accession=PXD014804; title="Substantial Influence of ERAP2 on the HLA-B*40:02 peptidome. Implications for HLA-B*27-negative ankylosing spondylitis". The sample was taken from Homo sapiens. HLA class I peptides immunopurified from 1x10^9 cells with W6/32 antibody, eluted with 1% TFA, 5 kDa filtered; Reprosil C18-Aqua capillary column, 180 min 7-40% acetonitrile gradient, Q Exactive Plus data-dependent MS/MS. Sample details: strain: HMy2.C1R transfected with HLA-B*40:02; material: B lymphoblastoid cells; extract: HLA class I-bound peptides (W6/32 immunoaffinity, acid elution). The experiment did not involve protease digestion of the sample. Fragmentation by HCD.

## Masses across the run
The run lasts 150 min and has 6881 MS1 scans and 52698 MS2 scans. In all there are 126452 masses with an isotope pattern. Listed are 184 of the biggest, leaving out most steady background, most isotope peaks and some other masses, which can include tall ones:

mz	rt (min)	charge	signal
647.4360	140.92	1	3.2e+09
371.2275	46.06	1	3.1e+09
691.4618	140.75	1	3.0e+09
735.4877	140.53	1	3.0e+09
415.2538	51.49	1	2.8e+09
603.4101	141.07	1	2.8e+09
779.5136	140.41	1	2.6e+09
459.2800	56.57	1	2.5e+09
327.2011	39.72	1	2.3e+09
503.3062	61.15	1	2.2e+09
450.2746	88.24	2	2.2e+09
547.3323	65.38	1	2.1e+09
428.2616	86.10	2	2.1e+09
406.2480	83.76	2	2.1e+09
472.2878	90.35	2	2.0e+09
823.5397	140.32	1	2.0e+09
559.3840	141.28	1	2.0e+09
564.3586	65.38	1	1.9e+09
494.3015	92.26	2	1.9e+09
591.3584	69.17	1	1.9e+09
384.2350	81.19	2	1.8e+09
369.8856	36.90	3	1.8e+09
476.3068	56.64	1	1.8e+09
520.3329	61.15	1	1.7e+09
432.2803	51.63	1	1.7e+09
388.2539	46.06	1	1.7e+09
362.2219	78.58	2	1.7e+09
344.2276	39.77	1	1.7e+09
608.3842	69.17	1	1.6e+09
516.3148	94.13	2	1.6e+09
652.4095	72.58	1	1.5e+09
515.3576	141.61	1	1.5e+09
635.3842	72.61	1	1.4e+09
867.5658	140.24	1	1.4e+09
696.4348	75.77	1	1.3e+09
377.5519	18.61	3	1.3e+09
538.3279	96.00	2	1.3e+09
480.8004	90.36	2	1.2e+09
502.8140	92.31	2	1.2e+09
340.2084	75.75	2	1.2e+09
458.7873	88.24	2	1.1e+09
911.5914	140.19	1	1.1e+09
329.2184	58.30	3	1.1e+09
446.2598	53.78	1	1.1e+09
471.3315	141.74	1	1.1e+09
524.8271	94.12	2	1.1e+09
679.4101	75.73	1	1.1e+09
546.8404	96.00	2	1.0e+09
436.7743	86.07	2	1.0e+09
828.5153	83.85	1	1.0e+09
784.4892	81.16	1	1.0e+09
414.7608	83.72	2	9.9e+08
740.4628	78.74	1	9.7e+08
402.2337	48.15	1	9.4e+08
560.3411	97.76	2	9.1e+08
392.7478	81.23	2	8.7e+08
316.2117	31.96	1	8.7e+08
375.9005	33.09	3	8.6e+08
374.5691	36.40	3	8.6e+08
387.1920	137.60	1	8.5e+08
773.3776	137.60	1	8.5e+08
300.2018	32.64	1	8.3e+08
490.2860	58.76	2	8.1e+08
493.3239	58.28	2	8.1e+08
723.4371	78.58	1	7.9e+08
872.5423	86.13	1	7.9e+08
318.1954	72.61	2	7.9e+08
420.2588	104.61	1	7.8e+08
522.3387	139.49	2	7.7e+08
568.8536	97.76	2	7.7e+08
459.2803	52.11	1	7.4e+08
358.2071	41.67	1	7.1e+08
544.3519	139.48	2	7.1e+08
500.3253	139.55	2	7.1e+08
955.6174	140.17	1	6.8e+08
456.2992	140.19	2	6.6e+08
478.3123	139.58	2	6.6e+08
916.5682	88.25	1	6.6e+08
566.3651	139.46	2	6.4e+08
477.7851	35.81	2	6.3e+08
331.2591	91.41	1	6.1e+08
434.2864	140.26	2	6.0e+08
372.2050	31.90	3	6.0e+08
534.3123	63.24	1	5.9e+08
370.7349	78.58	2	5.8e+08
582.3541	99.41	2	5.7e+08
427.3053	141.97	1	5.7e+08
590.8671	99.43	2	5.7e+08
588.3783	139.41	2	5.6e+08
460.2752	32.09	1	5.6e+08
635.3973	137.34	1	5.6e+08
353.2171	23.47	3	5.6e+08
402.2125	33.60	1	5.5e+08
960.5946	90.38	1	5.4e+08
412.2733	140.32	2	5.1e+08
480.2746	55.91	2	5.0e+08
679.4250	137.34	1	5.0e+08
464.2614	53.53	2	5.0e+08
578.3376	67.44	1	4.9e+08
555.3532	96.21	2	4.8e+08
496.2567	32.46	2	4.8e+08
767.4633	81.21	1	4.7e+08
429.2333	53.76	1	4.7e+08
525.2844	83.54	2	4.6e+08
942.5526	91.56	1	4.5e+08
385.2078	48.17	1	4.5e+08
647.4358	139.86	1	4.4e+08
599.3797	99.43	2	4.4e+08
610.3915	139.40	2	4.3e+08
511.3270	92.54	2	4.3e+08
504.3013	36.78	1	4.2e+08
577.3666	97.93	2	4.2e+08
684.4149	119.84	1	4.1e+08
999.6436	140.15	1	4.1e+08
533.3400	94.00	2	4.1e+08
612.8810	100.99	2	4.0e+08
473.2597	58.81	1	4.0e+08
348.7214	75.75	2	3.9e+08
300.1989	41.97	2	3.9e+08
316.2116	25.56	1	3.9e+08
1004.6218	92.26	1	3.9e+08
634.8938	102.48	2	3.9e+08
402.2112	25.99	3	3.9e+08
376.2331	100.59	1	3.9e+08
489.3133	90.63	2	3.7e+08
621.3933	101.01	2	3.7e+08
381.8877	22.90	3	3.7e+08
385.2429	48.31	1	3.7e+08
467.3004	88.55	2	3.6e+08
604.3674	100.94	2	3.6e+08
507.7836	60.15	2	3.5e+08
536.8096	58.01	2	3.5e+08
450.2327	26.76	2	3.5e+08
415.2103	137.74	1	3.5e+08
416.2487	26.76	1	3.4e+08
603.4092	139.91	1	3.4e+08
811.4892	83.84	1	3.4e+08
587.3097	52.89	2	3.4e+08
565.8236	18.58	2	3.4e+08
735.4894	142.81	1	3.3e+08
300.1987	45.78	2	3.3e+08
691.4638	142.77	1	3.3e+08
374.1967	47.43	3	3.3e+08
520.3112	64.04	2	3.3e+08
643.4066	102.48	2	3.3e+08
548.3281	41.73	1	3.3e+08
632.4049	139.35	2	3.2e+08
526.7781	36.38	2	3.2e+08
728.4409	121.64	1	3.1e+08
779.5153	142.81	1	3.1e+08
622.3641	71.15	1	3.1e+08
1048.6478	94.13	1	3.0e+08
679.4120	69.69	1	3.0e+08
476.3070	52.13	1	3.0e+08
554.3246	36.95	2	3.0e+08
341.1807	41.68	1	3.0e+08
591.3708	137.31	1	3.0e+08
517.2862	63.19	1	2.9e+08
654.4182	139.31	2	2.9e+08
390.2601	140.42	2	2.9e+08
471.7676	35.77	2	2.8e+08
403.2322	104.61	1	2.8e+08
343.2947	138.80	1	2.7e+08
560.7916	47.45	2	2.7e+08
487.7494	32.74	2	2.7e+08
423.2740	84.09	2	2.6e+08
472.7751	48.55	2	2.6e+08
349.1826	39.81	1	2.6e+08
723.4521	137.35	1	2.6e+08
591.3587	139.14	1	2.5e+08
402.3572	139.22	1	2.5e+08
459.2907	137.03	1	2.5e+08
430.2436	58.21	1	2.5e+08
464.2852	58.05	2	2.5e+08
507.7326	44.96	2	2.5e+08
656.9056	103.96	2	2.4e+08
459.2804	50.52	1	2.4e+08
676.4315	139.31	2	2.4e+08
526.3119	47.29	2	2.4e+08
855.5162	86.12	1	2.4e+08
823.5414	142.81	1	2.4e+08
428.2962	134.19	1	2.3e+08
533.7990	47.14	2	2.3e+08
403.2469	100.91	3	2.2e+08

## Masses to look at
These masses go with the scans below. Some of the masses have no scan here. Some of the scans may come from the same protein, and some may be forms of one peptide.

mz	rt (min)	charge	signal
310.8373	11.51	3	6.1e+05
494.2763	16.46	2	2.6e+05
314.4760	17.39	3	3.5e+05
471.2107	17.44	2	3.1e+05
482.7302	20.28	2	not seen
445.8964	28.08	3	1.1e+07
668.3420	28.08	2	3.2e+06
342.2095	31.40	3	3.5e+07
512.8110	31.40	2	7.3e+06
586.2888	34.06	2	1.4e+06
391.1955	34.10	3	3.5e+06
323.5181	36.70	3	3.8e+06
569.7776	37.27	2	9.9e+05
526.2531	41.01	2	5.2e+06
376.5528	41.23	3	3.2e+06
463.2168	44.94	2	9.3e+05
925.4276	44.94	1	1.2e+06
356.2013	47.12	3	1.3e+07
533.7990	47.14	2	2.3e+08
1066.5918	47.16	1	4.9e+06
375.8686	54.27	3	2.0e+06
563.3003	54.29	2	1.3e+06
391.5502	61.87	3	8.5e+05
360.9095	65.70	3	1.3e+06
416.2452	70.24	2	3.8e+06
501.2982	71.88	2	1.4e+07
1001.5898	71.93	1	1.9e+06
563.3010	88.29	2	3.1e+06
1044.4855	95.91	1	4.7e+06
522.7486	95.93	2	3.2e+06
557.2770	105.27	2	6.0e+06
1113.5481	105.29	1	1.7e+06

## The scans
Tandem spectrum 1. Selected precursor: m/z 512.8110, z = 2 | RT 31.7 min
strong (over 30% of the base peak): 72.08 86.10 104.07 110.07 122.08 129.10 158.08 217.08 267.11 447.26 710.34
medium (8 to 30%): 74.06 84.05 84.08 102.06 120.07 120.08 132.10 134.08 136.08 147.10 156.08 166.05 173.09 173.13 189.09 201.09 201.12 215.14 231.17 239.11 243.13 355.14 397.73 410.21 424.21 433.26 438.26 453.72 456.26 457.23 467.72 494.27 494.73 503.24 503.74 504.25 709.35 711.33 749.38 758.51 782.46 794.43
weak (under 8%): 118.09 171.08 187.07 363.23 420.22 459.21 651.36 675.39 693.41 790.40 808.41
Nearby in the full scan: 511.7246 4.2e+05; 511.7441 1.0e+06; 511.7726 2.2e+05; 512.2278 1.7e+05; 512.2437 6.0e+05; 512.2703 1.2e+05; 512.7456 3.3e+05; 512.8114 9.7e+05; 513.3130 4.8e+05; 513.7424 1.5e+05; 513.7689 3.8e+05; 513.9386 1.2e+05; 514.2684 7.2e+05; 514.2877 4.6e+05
Peak annotations:
132.10 y1
231.17 y2
758.51 y7
267.11 b2
693.41 b6
397.73 b7(2+)
447.26 b8(2+)
675.39 b6-H2O
438.26 b8-H2O(2+)
239.11 a2
72.08 Imm-V
74.06 Imm-T
84.05 Imm-E-H2O
84.08 Imm-K-NH3
86.10 Imm-L/I
102.06 Imm-E
110.07 Imm-H
ID: HEKGKITVL, fairly high, 95%
Source protein: E3 ubiquitin-protein ligase UBR4 (UBR4, Q5T4S7)

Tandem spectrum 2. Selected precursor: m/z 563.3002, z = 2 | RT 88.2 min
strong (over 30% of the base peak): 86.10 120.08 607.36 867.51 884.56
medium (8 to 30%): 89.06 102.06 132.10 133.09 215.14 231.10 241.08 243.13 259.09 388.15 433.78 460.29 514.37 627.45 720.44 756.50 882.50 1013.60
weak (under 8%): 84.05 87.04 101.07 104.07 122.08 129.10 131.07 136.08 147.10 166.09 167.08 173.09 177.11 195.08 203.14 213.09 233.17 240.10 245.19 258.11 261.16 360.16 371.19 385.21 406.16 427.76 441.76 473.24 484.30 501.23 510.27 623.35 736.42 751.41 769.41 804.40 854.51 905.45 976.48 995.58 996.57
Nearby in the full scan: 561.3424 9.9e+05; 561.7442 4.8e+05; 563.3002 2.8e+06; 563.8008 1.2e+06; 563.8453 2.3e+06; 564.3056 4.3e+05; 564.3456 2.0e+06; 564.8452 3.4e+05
Peak annotations:
132.10 y1
203.14 y2
460.29 y4
607.36 y5
720.44 y6
867.51 y7
259.09 b2
406.16 b3
241.08 b2-H2O
388.15 b3-H2O
501.23 b4-H2O
804.40 b6-H2O
905.45 b7-H2O
976.48 b8-H2O
102.06 a1
231.10 a2
173.09 TA internal
233.17 FL-CO internal
261.16 FL internal
84.05 Imm-E-H2O
86.10 Imm-L/I
120.08 Imm-F
ID: EEFLFRTAL, high, 99%
Source protein: TBC1 domain family member 14 (TBC1D14, Q9P2M4)
Likely co-fragmented peptide: IEQEIRILL, charge 2, m/z 563.84; its peaks: b2 243.13, y2 245.19, b3 371.19, y4 514.37, y5 627.45, y6 756.50, b7 882.50, y7 884.56, b8 995.58, y8 1013.60

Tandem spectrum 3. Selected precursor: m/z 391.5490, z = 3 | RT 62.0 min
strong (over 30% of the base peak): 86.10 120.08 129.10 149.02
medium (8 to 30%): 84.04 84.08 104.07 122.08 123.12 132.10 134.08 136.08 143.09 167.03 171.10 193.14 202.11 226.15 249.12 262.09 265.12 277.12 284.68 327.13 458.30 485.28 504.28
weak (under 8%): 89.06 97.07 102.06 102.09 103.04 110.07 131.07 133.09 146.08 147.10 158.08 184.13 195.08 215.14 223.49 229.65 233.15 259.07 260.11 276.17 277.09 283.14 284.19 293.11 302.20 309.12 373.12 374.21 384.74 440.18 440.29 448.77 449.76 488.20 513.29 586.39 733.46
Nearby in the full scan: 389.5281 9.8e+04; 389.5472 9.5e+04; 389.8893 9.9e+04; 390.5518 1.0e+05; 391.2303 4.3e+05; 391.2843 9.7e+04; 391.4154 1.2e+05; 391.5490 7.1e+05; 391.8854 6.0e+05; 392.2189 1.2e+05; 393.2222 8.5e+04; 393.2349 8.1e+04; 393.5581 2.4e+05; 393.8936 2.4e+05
Peak annotations:
132.10 y1
233.15 y2
458.30 y4
229.65 y4(2+)
586.39 y5
733.46 y6
448.77 y7(2+)
513.29 y8(2+)
277.12 b2
440.18 b3
215.14 y2-H2O
440.29 y4-H2O
504.28 y8-H2O(2+)
249.12 a2
226.15 KP internal
265.12 EY-CO internal
276.17 FK internal
293.11 EY internal
84.04 Imm-E-H2O
84.08 Imm-K-NH3
86.10 Imm-L/I
102.06 Imm-E
120.08 Imm-F
136.08 Imm-Y
ID: FEYFKPKTL, high, 99%
Source protein: Calcineurin-binding protein cabin-1 (CABIN1, Q9Y6J0)

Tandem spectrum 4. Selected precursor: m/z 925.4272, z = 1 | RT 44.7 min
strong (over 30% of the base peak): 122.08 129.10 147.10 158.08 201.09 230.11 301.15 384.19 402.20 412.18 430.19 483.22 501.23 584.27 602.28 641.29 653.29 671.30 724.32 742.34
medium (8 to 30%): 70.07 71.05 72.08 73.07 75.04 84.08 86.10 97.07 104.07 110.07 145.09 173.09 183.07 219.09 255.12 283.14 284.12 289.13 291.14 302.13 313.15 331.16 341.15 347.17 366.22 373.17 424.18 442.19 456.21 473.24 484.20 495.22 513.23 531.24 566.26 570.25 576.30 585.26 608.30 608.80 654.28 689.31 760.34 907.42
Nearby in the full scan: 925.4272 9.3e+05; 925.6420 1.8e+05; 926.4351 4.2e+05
Peak annotations:
201.09 b2
302.13 b3
430.19 b4
501.23 b5
602.28 b6
689.31 b7
760.34 b8
412.18 b4-H2O
483.22 b5-H2O
484.20 b5-NH3
584.27 b6-H2O
585.26 b6-NH3
671.30 b7-H2O
742.34 b8-H2O
173.09 a2
402.20 a4
473.24 a5
907.42 parent-H2O
283.14 TQA-H2O internal
301.15 TQA internal
331.16 ATSA internal
ID: AETQATSAF, high, 99%
Source protein: Retinoblastoma-associated protein (RB1, P06400)

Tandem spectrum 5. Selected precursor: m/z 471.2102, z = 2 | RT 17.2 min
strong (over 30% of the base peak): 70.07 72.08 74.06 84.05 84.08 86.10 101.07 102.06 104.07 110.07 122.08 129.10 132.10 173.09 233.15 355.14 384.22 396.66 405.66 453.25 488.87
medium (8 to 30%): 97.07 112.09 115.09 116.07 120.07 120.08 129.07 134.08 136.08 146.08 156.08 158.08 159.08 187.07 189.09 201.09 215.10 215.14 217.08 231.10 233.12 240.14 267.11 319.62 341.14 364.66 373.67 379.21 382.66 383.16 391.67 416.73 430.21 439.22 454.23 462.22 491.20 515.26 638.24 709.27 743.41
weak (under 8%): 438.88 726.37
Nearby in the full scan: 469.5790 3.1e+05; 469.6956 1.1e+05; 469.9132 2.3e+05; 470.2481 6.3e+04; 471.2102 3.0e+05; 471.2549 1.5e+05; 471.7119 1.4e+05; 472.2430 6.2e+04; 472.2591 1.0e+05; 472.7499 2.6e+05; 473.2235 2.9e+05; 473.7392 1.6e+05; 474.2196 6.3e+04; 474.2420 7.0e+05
Peak annotations:
132.10 y1
233.15 y2
217.08 b2
491.20 b4
638.24 b5
319.62 b5(2+)
709.27 b6
355.14 b6(2+)
405.66 b7(2+)
215.14 y2-H2O
396.66 b7-H2O(2+)
189.09 a2
439.22 parent-CH4SO(2+)
74.06 Imm-T
84.05 Imm-E-H2O
86.10 Imm-L/I
102.06 Imm-E
110.07 Imm-H
ID: SEHHM(+15.99)ATL, high, 99%
Source protein: E3 ubiquitin-protein ligase UBR4 (UBR4, Q5T4S7)

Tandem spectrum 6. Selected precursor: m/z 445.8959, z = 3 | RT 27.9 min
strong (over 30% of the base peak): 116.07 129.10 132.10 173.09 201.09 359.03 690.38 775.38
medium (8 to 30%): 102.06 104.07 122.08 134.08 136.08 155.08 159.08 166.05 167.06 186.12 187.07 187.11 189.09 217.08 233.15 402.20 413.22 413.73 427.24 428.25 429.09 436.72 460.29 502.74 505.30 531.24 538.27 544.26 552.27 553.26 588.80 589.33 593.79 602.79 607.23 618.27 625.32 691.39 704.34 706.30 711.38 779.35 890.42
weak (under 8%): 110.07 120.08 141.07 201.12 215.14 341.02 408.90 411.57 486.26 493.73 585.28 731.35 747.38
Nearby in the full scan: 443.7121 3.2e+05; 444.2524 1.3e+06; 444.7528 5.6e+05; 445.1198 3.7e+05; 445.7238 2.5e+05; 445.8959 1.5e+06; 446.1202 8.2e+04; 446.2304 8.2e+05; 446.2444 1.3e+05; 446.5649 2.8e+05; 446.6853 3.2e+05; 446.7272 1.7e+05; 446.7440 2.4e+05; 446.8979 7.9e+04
Peak annotations:
132.10 y1
233.15 y2
217.08 b2
173.09 b3(2+)
402.20 b4
531.24 b5
618.27 b6
890.42 b9
502.74 b10(2+)
552.27 b11(2+)
602.79 b12(2+)
215.14 y2-H2O
428.25 y4-H2O
493.73 b10-H2O(2+)
593.79 b12-H2O(2+)
189.09 a2
102.06 Imm-E
ID: SEKGESSGKNVTL, high, 99%
Source protein: Large ribosomal subunit protein uL4 (RPL4, P36578)

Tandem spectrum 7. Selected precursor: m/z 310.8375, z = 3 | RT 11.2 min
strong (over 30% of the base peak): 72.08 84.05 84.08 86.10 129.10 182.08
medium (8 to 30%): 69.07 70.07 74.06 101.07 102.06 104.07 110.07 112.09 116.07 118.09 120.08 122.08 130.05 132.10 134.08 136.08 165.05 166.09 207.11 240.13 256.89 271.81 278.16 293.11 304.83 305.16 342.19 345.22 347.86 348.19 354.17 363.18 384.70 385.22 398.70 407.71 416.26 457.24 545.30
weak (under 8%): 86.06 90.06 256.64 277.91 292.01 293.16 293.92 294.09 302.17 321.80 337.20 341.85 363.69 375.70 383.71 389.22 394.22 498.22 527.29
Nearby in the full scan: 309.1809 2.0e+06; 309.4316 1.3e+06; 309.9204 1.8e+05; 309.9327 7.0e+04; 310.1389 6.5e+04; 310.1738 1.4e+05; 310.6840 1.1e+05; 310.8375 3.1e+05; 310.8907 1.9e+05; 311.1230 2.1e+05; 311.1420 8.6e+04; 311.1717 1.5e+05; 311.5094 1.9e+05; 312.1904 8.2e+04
Peak annotations:
118.09 y1
345.22 y3
416.26 y4
545.30 y5
337.20 y6(2+)
527.29 y5-H2O
498.22 b4-NH3
363.18 b6-NH3(2+)
398.70 b7-NH3(2+)
101.07 a1
304.83 parent-H2O(3+)
305.16 parent-NH3(3+)
72.08 Imm-V
84.05 Imm-E-H2O
84.08 Imm-K-NH3
102.06 Imm-E
112.09 Imm-R-NH3
ID: QEKEARAV, high, 98%
Source protein: Exosome complex component RRP46 (EXOSC5, Q9NQT4)

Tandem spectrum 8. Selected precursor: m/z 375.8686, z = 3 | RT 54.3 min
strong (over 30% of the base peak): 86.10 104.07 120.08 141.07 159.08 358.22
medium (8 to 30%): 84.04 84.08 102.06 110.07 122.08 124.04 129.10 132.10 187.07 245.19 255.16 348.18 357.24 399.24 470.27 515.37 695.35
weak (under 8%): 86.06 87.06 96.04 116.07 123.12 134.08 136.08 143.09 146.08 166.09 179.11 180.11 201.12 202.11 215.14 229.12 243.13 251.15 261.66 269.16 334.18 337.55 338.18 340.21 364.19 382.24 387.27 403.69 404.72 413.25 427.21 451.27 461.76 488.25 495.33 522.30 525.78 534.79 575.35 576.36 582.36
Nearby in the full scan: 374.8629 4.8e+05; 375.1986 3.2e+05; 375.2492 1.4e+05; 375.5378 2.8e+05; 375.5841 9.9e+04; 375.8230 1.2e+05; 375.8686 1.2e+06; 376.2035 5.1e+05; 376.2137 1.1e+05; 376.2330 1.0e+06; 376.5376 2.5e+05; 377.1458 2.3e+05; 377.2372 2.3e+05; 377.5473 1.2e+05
Peak annotations:
132.10 y1
245.19 y2
382.24 y3
495.33 y4
582.36 y5
413.25 y7(2+)
470.27 y8(2+)
534.79 y9(2+)
187.07 b2
461.76 y8-NH3(2+)
525.78 y9-H2O(2+)
159.08 a2
338.18 SLH internal
451.27 SLHL internal
84.04 Imm-E-H2O
84.08 Imm-K-NH3
86.10 Imm-L/I
87.06 Imm-N
102.06 Imm-E
110.07 Imm-H
ID: GENDKSLHLL, high, 99%
Source protein: Nuclear factor erythroid 2-related factor 2 (NFE2L2, Q16236)

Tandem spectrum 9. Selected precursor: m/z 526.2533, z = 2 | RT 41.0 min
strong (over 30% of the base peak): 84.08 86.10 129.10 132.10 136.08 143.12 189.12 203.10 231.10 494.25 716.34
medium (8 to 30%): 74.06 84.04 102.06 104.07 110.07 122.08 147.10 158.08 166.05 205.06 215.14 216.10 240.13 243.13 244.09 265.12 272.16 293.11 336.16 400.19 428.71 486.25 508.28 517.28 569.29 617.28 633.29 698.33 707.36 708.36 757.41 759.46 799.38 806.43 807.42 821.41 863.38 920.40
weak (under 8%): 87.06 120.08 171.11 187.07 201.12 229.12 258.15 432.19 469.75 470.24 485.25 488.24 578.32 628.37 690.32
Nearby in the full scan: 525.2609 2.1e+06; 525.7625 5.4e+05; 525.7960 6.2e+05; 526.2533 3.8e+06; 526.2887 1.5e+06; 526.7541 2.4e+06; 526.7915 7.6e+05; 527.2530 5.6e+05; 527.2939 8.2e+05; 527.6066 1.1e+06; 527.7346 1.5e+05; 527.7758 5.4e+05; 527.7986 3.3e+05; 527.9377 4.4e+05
Peak annotations:
132.10 y1
189.12 y2
336.16 y3
821.41 y7
231.10 b2
488.24 b4
617.28 b5
716.34 b6
863.38 b7
432.19 b7(2+)
920.40 b8
171.11 y2-H2O
272.16 y3-CH4SO
757.41 y7-CH4SO
698.33 b6-H2O
799.38 b7-CH4SO
74.06 a1
203.10 a2
494.25 parent-CH4SO(2+)
201.12 EV-CO internal
205.06 M(+15.99)G internal
229.12 EV internal
240.13 EK-H2O internal
258.15 EK internal
486.25 KEEV internal
84.04 Imm-E-H2O
84.08 Imm-K-NH3
86.10 Imm-L/I
102.06 Imm-E
ID: TEKEEVM(+15.99)GL, high, 99%
Source protein: Lys-63-specific deubiquitinase BRCC36 (BRCC3, P46736)

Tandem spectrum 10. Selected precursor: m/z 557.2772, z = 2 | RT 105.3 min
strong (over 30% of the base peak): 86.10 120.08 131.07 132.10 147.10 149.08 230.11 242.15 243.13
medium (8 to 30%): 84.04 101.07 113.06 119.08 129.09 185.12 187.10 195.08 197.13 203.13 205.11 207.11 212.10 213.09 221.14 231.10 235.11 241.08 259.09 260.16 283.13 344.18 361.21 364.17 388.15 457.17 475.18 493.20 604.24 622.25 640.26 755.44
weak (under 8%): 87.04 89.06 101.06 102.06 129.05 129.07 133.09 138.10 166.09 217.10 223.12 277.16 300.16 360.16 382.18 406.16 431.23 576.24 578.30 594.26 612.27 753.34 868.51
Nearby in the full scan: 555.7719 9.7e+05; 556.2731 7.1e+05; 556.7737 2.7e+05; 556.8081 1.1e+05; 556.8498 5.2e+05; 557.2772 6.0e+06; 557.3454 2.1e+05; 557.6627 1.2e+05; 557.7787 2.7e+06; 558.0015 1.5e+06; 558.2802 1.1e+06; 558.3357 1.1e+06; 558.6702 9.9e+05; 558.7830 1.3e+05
Peak annotations:
132.10 y1
260.16 y2
361.21 y3
259.09 b2
406.16 b3
640.26 b5
753.34 b6
242.15 y2-H2O
243.13 y2-NH3
344.18 y3-NH3
241.08 b2-H2O
388.15 b3-H2O
475.18 b4-H2O
622.25 b5-H2O
102.06 a1
231.10 a2
612.27 a5
207.11 FS-CO internal
212.10 TQ-H2O internal
217.10 FS-H2O internal
230.11 TQ internal
235.11 FS internal
364.17 FSF-H2O internal
382.18 FSF internal
84.04 Imm-E-H2O
86.10 Imm-L/I
101.07 Imm-Q
120.08 Imm-F
ID: EEFSFITQL, high, 99%
Source protein: Sphingomyelin phosphodiesterase 3 (SMPD3, Q9NY59)

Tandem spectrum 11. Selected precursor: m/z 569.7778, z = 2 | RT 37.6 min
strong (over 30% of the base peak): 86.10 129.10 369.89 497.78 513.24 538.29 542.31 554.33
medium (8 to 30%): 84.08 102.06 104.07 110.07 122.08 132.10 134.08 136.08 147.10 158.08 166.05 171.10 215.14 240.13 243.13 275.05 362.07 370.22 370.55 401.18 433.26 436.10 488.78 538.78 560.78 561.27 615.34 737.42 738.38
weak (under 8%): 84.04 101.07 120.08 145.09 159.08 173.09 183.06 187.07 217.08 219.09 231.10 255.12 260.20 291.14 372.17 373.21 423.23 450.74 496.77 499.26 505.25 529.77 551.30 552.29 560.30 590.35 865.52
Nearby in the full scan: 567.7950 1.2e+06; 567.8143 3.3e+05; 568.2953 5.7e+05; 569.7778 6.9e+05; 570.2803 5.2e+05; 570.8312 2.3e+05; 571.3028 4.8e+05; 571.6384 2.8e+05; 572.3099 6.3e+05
Peak annotations:
132.10 y1
738.38 y6
401.18 b3
372.17 b6(2+)
215.14 y2-H2O
560.78 parent-H2O(2+)
561.27 parent-NH3(2+)
84.04 Imm-E-H2O
86.10 Imm-L/I
102.06 Imm-E
136.08 Imm-Y
ID: REDEGRYTI, medium, 80%; alternatively something else, very low, 20%
Source protein: Myosin-binding protein C, fast-type (MYBPC2, Q14324), if the peptide is right

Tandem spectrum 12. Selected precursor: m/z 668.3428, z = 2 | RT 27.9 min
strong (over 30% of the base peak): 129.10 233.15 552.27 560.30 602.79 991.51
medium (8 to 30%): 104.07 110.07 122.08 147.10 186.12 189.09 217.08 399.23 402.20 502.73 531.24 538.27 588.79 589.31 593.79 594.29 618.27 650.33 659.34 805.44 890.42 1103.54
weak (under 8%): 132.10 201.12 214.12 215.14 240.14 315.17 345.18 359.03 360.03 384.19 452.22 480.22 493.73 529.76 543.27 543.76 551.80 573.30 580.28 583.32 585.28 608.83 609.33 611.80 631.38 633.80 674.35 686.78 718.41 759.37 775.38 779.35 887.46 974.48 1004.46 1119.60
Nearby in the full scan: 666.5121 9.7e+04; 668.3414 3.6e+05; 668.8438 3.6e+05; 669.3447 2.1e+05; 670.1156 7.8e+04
The same neutral mass as scan 6, in a different charge state and at about the same time. The peaks in common include that scan's b5, b6, b9, b10(2+), b11(2+), b12(2+), y1 and y2.
Peak annotations:
132.10 y1
233.15 y2
631.38 y6
718.41 y7
805.44 y8
991.51 y10
1119.60 y11
560.30 y11(2+)
217.08 b2
345.18 b3
402.20 b4
531.24 b5
618.27 b6
890.42 b9
1004.46 b10
502.73 b10(2+)
1103.54 b11
552.27 b11(2+)
602.79 b12(2+)
215.14 y2-H2O
974.48 y10-NH3
384.19 b4-H2O
493.73 b10-H2O(2+)
543.27 b11-H2O(2+)
543.76 b11-NH3(2+)
593.79 b12-H2O(2+)
594.29 b12-NH3(2+)
189.09 a2
659.34 parent-H2O(2+)
186.12 KG internal
201.12 VT internal
214.12 NV internal
315.17 EKG internal
399.23 GKNV internal
ID: SEKGESSGKNVTL, high, 99%
Source protein: Large ribosomal subunit protein uL4 (RPL4, P36578)

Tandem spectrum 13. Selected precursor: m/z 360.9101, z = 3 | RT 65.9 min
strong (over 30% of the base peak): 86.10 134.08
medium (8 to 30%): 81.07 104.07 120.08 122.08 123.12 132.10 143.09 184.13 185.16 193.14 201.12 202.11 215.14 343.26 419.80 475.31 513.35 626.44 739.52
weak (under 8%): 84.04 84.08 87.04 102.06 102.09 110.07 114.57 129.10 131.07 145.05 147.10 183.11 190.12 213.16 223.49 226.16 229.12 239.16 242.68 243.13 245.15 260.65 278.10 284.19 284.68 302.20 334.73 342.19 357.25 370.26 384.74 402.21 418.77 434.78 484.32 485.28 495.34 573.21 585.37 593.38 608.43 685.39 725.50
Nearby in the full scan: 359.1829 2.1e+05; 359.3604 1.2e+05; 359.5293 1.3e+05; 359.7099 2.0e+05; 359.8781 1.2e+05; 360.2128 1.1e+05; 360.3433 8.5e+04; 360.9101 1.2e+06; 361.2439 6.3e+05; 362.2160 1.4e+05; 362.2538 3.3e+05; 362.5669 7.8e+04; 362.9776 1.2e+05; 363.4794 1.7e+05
Peak annotations:
132.10 y1
357.25 y3
513.35 y4
626.44 y5
739.52 y6
370.26 y6(2+)
419.80 y7(2+)
484.32 y8(2+)
243.13 b2
475.31 b8(2+)
495.34 y4-H2O
215.14 a2
84.04 Imm-E-H2O
84.08 Imm-K-NH3
86.10 Imm-L/I
102.06 Imm-E
ID: LEVILRPKI, high, 99%
Source protein: Exosome complex component RRP46 (EXOSC5, Q9NQT4)

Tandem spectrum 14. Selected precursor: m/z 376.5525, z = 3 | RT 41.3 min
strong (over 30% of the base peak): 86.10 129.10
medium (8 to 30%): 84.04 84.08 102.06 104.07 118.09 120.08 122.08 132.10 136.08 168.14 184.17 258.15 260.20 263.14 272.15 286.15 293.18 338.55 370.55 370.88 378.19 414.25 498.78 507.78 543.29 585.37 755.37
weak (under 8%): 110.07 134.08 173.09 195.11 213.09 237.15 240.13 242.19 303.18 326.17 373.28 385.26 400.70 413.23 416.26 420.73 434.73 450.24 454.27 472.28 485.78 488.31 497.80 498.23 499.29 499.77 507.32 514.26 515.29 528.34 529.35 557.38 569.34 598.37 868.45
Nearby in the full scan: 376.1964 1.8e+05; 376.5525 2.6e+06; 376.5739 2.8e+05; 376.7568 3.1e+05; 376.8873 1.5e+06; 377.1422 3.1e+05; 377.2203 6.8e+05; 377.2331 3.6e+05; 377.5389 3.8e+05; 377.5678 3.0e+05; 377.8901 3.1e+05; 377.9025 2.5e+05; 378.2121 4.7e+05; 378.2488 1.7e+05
Peak annotations:
132.10 y1
260.20 y2
373.28 y3
488.31 y4
585.37 y5
293.18 y5(2+)
286.15 b2
414.25 b3
543.29 b4
272.15 b4(2+)
755.37 b6
378.19 b6(2+)
868.45 b7
434.73 b7(2+)
498.78 b8(2+)
242.19 y2-H2O
263.14 b4-H2O(2+)
515.29 a4
370.55 parent-H2O(3+)
370.88 parent-NH3(3+)
213.09 PD internal
326.17 PDL internal
454.27 PDLK internal
84.04 Imm-E-H2O
84.08 Imm-K-NH3
86.10 Imm-L/I
102.06 Imm-E
ID: REKEPDLKL, high, 99%
Source protein: Calcineurin-binding protein cabin-1 (CABIN1, Q9Y6J0)

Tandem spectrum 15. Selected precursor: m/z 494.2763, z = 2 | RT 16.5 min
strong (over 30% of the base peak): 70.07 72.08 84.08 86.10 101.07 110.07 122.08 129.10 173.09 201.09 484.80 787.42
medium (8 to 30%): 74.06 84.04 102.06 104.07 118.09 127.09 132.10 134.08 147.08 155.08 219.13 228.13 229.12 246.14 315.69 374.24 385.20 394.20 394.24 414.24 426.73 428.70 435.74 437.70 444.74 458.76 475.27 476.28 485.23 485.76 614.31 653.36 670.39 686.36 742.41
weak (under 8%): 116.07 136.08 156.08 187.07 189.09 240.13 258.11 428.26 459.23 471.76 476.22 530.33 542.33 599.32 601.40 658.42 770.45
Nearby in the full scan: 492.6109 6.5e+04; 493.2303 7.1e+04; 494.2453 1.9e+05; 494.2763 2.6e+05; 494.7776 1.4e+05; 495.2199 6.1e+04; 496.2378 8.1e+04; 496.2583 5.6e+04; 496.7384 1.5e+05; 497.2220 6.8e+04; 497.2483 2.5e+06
Peak annotations:
118.09 y1
246.14 y2
374.24 y3
601.40 y5
394.24 y7(2+)
458.76 y8(2+)
201.09 b2
258.11 b3
614.31 b6
742.41 b7
435.74 b8(2+)
228.13 y2-H2O
229.12 y2-NH3
770.45 y7-NH3
426.73 b8-H2O(2+)
173.09 a2
485.76 parent-NH3(2+)
414.24 GEKV internal
72.08 Imm-V
84.04 Imm-E-H2O
84.08 Imm-K-NH3
101.07 Imm-Q
102.06 Imm-E
ID: AEGEKVKQV, high, 99%
Source protein: Flotillin-2 (FLOT2, Q14254)

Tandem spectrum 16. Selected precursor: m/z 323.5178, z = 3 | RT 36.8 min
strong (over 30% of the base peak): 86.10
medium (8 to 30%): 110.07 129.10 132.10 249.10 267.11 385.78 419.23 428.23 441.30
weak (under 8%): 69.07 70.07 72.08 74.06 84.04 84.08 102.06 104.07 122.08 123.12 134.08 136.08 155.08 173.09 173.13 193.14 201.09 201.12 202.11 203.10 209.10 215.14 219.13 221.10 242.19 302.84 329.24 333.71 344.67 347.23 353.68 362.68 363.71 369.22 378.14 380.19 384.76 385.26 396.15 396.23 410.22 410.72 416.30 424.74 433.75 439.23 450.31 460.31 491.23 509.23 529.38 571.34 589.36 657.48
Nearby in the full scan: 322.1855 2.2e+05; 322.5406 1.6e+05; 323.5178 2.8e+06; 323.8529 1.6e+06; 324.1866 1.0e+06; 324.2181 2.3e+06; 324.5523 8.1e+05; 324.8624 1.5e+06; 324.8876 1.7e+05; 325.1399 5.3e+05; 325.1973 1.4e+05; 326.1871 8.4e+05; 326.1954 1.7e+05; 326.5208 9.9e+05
Peak annotations:
132.10 y1
219.13 y2
347.23 y3
460.31 y4
589.36 y5
363.71 y6(2+)
428.23 y7(2+)
380.19 b3
509.23 b4
419.23 b7(2+)
201.12 y2-H2O
571.34 y5-H2O
491.23 b4-H2O
410.22 b7-H2O(2+)
410.72 b7-NH3(2+)
215.14 a2
242.19 IK internal
249.10 EH-H2O internal
267.11 EH internal
378.14 EHE-H2O internal
396.15 EHE internal
84.04 Imm-E-H2O
84.08 Imm-K-NH3
86.10 Imm-L/I
102.06 Imm-E
110.07 Imm-H
ID: IEHEIKSL, medium, 80%; alternatively EHELKLSI, very low, 20%
Source protein: Signal transducer and activator of transcription 1-alpha/beta (STAT1, P42224), if the peptide is right

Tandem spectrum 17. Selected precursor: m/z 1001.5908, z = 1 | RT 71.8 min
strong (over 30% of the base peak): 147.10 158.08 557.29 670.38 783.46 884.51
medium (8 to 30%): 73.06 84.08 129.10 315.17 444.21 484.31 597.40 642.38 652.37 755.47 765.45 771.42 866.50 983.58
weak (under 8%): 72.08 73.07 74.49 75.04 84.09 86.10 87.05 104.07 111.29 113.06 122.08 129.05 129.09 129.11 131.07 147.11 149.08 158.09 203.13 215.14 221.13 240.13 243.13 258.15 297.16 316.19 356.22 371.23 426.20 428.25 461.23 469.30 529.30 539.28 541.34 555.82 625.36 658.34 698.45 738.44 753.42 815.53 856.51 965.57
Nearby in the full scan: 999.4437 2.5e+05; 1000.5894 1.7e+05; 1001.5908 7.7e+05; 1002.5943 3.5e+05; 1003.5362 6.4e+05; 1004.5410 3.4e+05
Peak annotations:
815.53 y7
315.17 b3
444.21 b4
557.29 b5
670.38 b6
783.46 b7
884.51 b8
426.20 b4-H2O
539.28 b5-H2O
652.37 b6-H2O
765.45 b7-H2O
866.50 b8-H2O
529.30 a5
642.38 a6
755.47 a7
856.51 a8
983.58 parent-H2O
215.14 LT internal
240.13 EK-H2O internal
243.13 EL internal
258.15 EK internal
356.22 ELI internal
371.23 KEL internal
469.30 ELIL internal
484.31 KELI internal
72.08 Imm-V
84.08 Imm-K-NH3
86.10 Imm-L/I
ID: GEKELILTV, high, 99%
Source protein: Sorting nexin-27 (SNX27, Q96L92)

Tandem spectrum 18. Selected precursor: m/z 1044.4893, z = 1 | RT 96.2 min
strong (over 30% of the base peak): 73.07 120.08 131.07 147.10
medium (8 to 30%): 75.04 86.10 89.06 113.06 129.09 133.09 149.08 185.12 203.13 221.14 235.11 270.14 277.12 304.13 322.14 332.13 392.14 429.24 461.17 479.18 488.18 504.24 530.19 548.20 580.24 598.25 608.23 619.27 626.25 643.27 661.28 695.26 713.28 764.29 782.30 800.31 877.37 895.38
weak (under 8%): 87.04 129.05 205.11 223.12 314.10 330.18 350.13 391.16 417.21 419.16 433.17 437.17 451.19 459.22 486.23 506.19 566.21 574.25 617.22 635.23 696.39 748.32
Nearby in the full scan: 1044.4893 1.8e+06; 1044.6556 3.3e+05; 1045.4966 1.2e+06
Peak annotations:
277.12 b2
392.14 b3
479.18 b4
626.25 b5
713.28 b6
800.31 b7
461.17 b4-H2O
608.23 b5-H2O
695.26 b6-H2O
782.30 b7-H2O
895.38 b8-H2O
598.25 a5
304.13 SFS-H2O internal
322.14 SFS internal
332.13 DSF-H2O internal
350.13 DSF internal
437.17 DSFS internal
86.10 Imm-L/I
120.08 Imm-F
ID: FEDSFSSIL, high, 99%
Source protein: Nuclear factor erythroid 2-related factor 2 (NFE2L2, Q16236)

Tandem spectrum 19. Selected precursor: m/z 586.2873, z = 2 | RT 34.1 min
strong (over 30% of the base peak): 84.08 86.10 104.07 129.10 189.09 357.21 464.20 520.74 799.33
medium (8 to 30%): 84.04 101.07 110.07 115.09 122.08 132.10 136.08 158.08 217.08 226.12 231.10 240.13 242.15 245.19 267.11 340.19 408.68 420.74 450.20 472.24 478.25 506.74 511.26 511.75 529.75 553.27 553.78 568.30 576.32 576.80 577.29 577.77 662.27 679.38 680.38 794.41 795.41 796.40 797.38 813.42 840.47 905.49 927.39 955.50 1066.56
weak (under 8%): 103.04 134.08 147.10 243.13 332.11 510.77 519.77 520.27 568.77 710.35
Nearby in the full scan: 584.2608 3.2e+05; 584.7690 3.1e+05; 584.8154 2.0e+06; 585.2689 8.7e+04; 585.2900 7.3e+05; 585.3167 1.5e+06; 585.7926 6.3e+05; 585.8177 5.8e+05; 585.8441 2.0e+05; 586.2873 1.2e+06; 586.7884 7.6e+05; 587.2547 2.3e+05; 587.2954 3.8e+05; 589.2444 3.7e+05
Peak annotations:
132.10 y1
245.19 y2
840.47 y7
420.74 y7(2+)
955.50 y8
478.25 y8(2+)
217.08 b2
332.11 b3
662.27 b6
799.33 b7
927.39 b8
464.20 b8(2+)
520.74 b9(2+)
189.09 a2
577.29 parent-H2O(2+)
242.15 QL internal
84.04 Imm-E-H2O
86.10 Imm-L/I
101.07 Imm-Q
110.07 Imm-H
ID: SEDSSRHQLL, high, 99%
Source protein: Protein Mis18-alpha (MIS18A, Q9NYP9)

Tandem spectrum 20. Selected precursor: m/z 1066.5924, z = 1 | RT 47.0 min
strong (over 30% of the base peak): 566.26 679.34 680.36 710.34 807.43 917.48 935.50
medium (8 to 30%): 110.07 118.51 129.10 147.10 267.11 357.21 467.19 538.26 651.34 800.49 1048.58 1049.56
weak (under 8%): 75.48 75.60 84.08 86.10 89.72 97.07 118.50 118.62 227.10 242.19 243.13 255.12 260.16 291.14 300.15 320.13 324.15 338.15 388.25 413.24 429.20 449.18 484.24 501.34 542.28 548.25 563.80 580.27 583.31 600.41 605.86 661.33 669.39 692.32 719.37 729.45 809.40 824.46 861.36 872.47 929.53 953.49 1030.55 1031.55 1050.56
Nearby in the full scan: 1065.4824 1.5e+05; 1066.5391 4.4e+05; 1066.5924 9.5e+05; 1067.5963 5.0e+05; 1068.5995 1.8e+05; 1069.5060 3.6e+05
Peak annotations:
260.16 y2
388.25 y3
501.34 y4
600.41 y5
729.45 y6
800.49 y7
929.53 y8
267.11 b2
338.15 b3
467.19 b4
566.26 b5
679.34 b6
807.43 b7
935.50 b8
449.18 b4-H2O
548.25 b5-H2O
661.33 b6-H2O
917.48 b8-H2O
538.26 a5
651.34 a6
1048.58 parent-H2O
1049.56 parent-NH3
242.19 LK internal
300.15 AEV internal
413.24 AEVL internal
429.20 EAEV internal
84.08 Imm-K-NH3
86.10 Imm-L/I
110.07 Imm-H
ID: HEAEVLKQL, high, 99%
Source protein: Stathmin (STMN1, P16949)

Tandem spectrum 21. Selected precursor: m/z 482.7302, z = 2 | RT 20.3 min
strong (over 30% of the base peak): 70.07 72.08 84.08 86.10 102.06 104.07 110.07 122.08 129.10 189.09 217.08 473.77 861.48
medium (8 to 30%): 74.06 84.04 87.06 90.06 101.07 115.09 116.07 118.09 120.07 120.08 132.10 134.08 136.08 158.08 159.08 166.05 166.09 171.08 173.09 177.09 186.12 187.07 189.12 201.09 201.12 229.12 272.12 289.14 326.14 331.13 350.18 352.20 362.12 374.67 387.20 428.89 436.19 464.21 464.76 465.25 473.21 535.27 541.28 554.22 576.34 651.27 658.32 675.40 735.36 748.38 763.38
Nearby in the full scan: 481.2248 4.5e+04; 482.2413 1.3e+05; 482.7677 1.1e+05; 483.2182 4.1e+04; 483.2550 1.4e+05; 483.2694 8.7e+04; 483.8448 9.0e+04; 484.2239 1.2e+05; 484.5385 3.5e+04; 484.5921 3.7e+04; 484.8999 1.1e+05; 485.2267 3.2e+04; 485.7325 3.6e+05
Peak annotations:
166.05 y1
436.19 y3
535.27 y4
748.38 y6
217.08 b2
331.13 b3
189.09 a2
72.08 Imm-V
84.04 Imm-E-H2O
87.06 Imm-N
102.06 Imm-E
ID: SENVVNRM(+15.99), fairly high, 90%
Source protein: MICOS complex subunit MIC25 (CHCHD6, Q9BRQ6)

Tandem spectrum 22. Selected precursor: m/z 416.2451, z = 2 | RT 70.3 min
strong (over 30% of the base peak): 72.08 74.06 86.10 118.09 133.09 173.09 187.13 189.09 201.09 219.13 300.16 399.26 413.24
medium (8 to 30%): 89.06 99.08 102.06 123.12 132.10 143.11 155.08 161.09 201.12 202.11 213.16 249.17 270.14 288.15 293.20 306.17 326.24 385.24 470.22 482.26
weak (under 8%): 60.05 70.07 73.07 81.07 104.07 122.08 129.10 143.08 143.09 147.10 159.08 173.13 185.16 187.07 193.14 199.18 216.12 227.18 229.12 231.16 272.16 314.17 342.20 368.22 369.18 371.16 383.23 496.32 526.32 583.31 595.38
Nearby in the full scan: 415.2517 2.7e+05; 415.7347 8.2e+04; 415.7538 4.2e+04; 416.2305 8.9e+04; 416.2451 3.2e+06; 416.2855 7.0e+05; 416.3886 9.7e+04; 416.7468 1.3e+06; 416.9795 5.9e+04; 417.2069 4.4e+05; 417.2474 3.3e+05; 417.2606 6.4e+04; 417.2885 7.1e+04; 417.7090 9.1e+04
Peak annotations:
118.09 y1
219.13 y2
306.17 y3
201.09 b2
300.16 b3
413.24 b4
526.32 b5
201.12 y2-H2O
288.15 y3-H2O
173.09 a2
272.16 a3
385.24 a4
161.09 ST-CO internal
185.16 VL-CO internal
189.09 ST internal
199.18 LI-CO internal
213.16 VL internal
227.18 LI internal
229.12 EV internal
326.24 VLI internal
342.20 EVL internal
60.05 Imm-S
72.08 Imm-V
74.06 Imm-T
86.10 Imm-L/I
102.06 Imm-E
ID: AEVLISTV, medium, 80%; alternatively LLDALSTV, very low, 15%
Source protein: Methionine--tRNA ligase, cytoplasmic (MARS1, P56192), if the peptide is right

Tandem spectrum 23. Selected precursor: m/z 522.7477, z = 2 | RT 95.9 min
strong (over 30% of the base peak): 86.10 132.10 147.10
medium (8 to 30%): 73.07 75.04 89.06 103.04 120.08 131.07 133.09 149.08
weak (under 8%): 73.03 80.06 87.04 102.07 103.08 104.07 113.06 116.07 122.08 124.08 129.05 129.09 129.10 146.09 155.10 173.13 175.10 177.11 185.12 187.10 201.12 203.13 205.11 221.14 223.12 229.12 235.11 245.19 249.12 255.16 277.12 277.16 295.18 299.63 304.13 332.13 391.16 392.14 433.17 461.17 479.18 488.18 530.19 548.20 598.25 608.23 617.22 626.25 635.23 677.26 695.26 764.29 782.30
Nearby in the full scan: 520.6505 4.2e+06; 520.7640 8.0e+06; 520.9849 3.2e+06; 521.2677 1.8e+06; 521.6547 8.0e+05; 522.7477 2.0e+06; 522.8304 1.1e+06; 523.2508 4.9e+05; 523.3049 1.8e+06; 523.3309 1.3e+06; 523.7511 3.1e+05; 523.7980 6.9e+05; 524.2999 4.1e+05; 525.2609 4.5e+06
The same neutral mass as scan 18, at another charge and at about the same time. The peaks in common include scan 18's b2, b3, b4 and b5.
Peak annotations:
132.10 y1
245.19 y2
277.12 b2
392.14 b3
479.18 b4
626.25 b5
461.17 b4-H2O
608.23 b5-H2O
695.26 b6-H2O
782.30 b7-H2O
249.12 a2
598.25 a5
173.13 SI-CO internal
201.12 SI internal
235.11 SF internal
86.10 Imm-L/I
120.08 Imm-F
ID: FEDSFSSIL, high, 99%
Source protein: Nuclear factor erythroid 2-related factor 2 (NFE2L2, Q16236)

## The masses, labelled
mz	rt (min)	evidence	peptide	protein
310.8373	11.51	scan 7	QEKEARAV	EXOSC5
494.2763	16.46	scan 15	AEGEKVKQV	FLOT2
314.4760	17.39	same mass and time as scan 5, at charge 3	SEHHM(+15.99)ATL	UBR4
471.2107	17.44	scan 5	SEHHM(+15.99)ATL	UBR4
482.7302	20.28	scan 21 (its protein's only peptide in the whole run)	SENVVNRM(+15.99)	CHCHD6 (rests on one peptide)
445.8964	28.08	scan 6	SEKGESSGKNVTL	RPL4
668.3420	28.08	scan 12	SEKGESSGKNVTL	RPL4
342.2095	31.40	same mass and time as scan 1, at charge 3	HEKGKITVL	UBR4
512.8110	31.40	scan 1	HEKGKITVL	UBR4
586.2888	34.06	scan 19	SEDSSRHQLL	MIS18A
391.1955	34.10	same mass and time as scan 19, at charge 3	SEDSSRHQLL	MIS18A
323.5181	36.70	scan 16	IEHEIKSL (uncertain)	STAT1, if the peptide is right
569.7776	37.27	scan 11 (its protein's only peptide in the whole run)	REDEGRYTI (uncertain)	MYBPC2, if the peptide is right (rests on one peptide)
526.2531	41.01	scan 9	TEKEEVM(+15.99)GL	BRCC3
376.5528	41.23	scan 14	REKEPDLKL	CABIN1
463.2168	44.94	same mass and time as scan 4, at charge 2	AETQATSAF	RB1
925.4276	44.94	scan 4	AETQATSAF	RB1
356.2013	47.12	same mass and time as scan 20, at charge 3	HEAEVLKQL	STMN1
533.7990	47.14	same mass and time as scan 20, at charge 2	HEAEVLKQL	STMN1
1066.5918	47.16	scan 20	HEAEVLKQL	STMN1
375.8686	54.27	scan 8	GENDKSLHLL	NFE2L2
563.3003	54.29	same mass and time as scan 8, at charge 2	GENDKSLHLL	NFE2L2
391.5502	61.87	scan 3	FEYFKPKTL	CABIN1
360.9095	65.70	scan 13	LEVILRPKI	EXOSC5
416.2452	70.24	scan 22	AEVLISTV (uncertain)	MARS1, if the peptide is right
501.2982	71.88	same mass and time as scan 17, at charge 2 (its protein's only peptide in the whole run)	GEKELILTV	SNX27 (rests on one peptide)
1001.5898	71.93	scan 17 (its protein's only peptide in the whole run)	GEKELILTV	SNX27 (rests on one peptide)
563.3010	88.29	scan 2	EEFLFRTAL	TBC1D14
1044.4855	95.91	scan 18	FEDSFSSIL	NFE2L2
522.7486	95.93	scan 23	FEDSFSSIL	NFE2L2
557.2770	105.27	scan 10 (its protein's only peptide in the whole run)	EEFSFITQL	SMPD3 (rests on one peptide)
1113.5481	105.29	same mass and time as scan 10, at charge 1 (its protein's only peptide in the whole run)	EEFSFITQL	SMPD3 (rests on one peptide)

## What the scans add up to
- Scans 1 and 5: 2 peptides of E3 ubiquitin-protein ligase UBR4 (UBR4, Q5T4S7). These scans cover residues 679-686 and 1916-1924 of its 5183 residues.
- Scans 3 and 14: 2 peptides of Calcineurin-binding protein cabin-1 (CABIN1, Q9Y6J0). These scans cover residues 253-261 and 982-990 of its 2220 residues.
- Scans 7 and 13: 2 peptides of Exosome complex component RRP46 (EXOSC5, Q9NQT4). These scans cover residues 76-84 and 173-180 of its 235 residues.
- Scans 8, 18 and 23: 2 peptides of Nuclear factor erythroid 2-related factor 2 (NFE2L2, Q16236). These scans cover residues 250-258 and 544-553 of its 605 residues.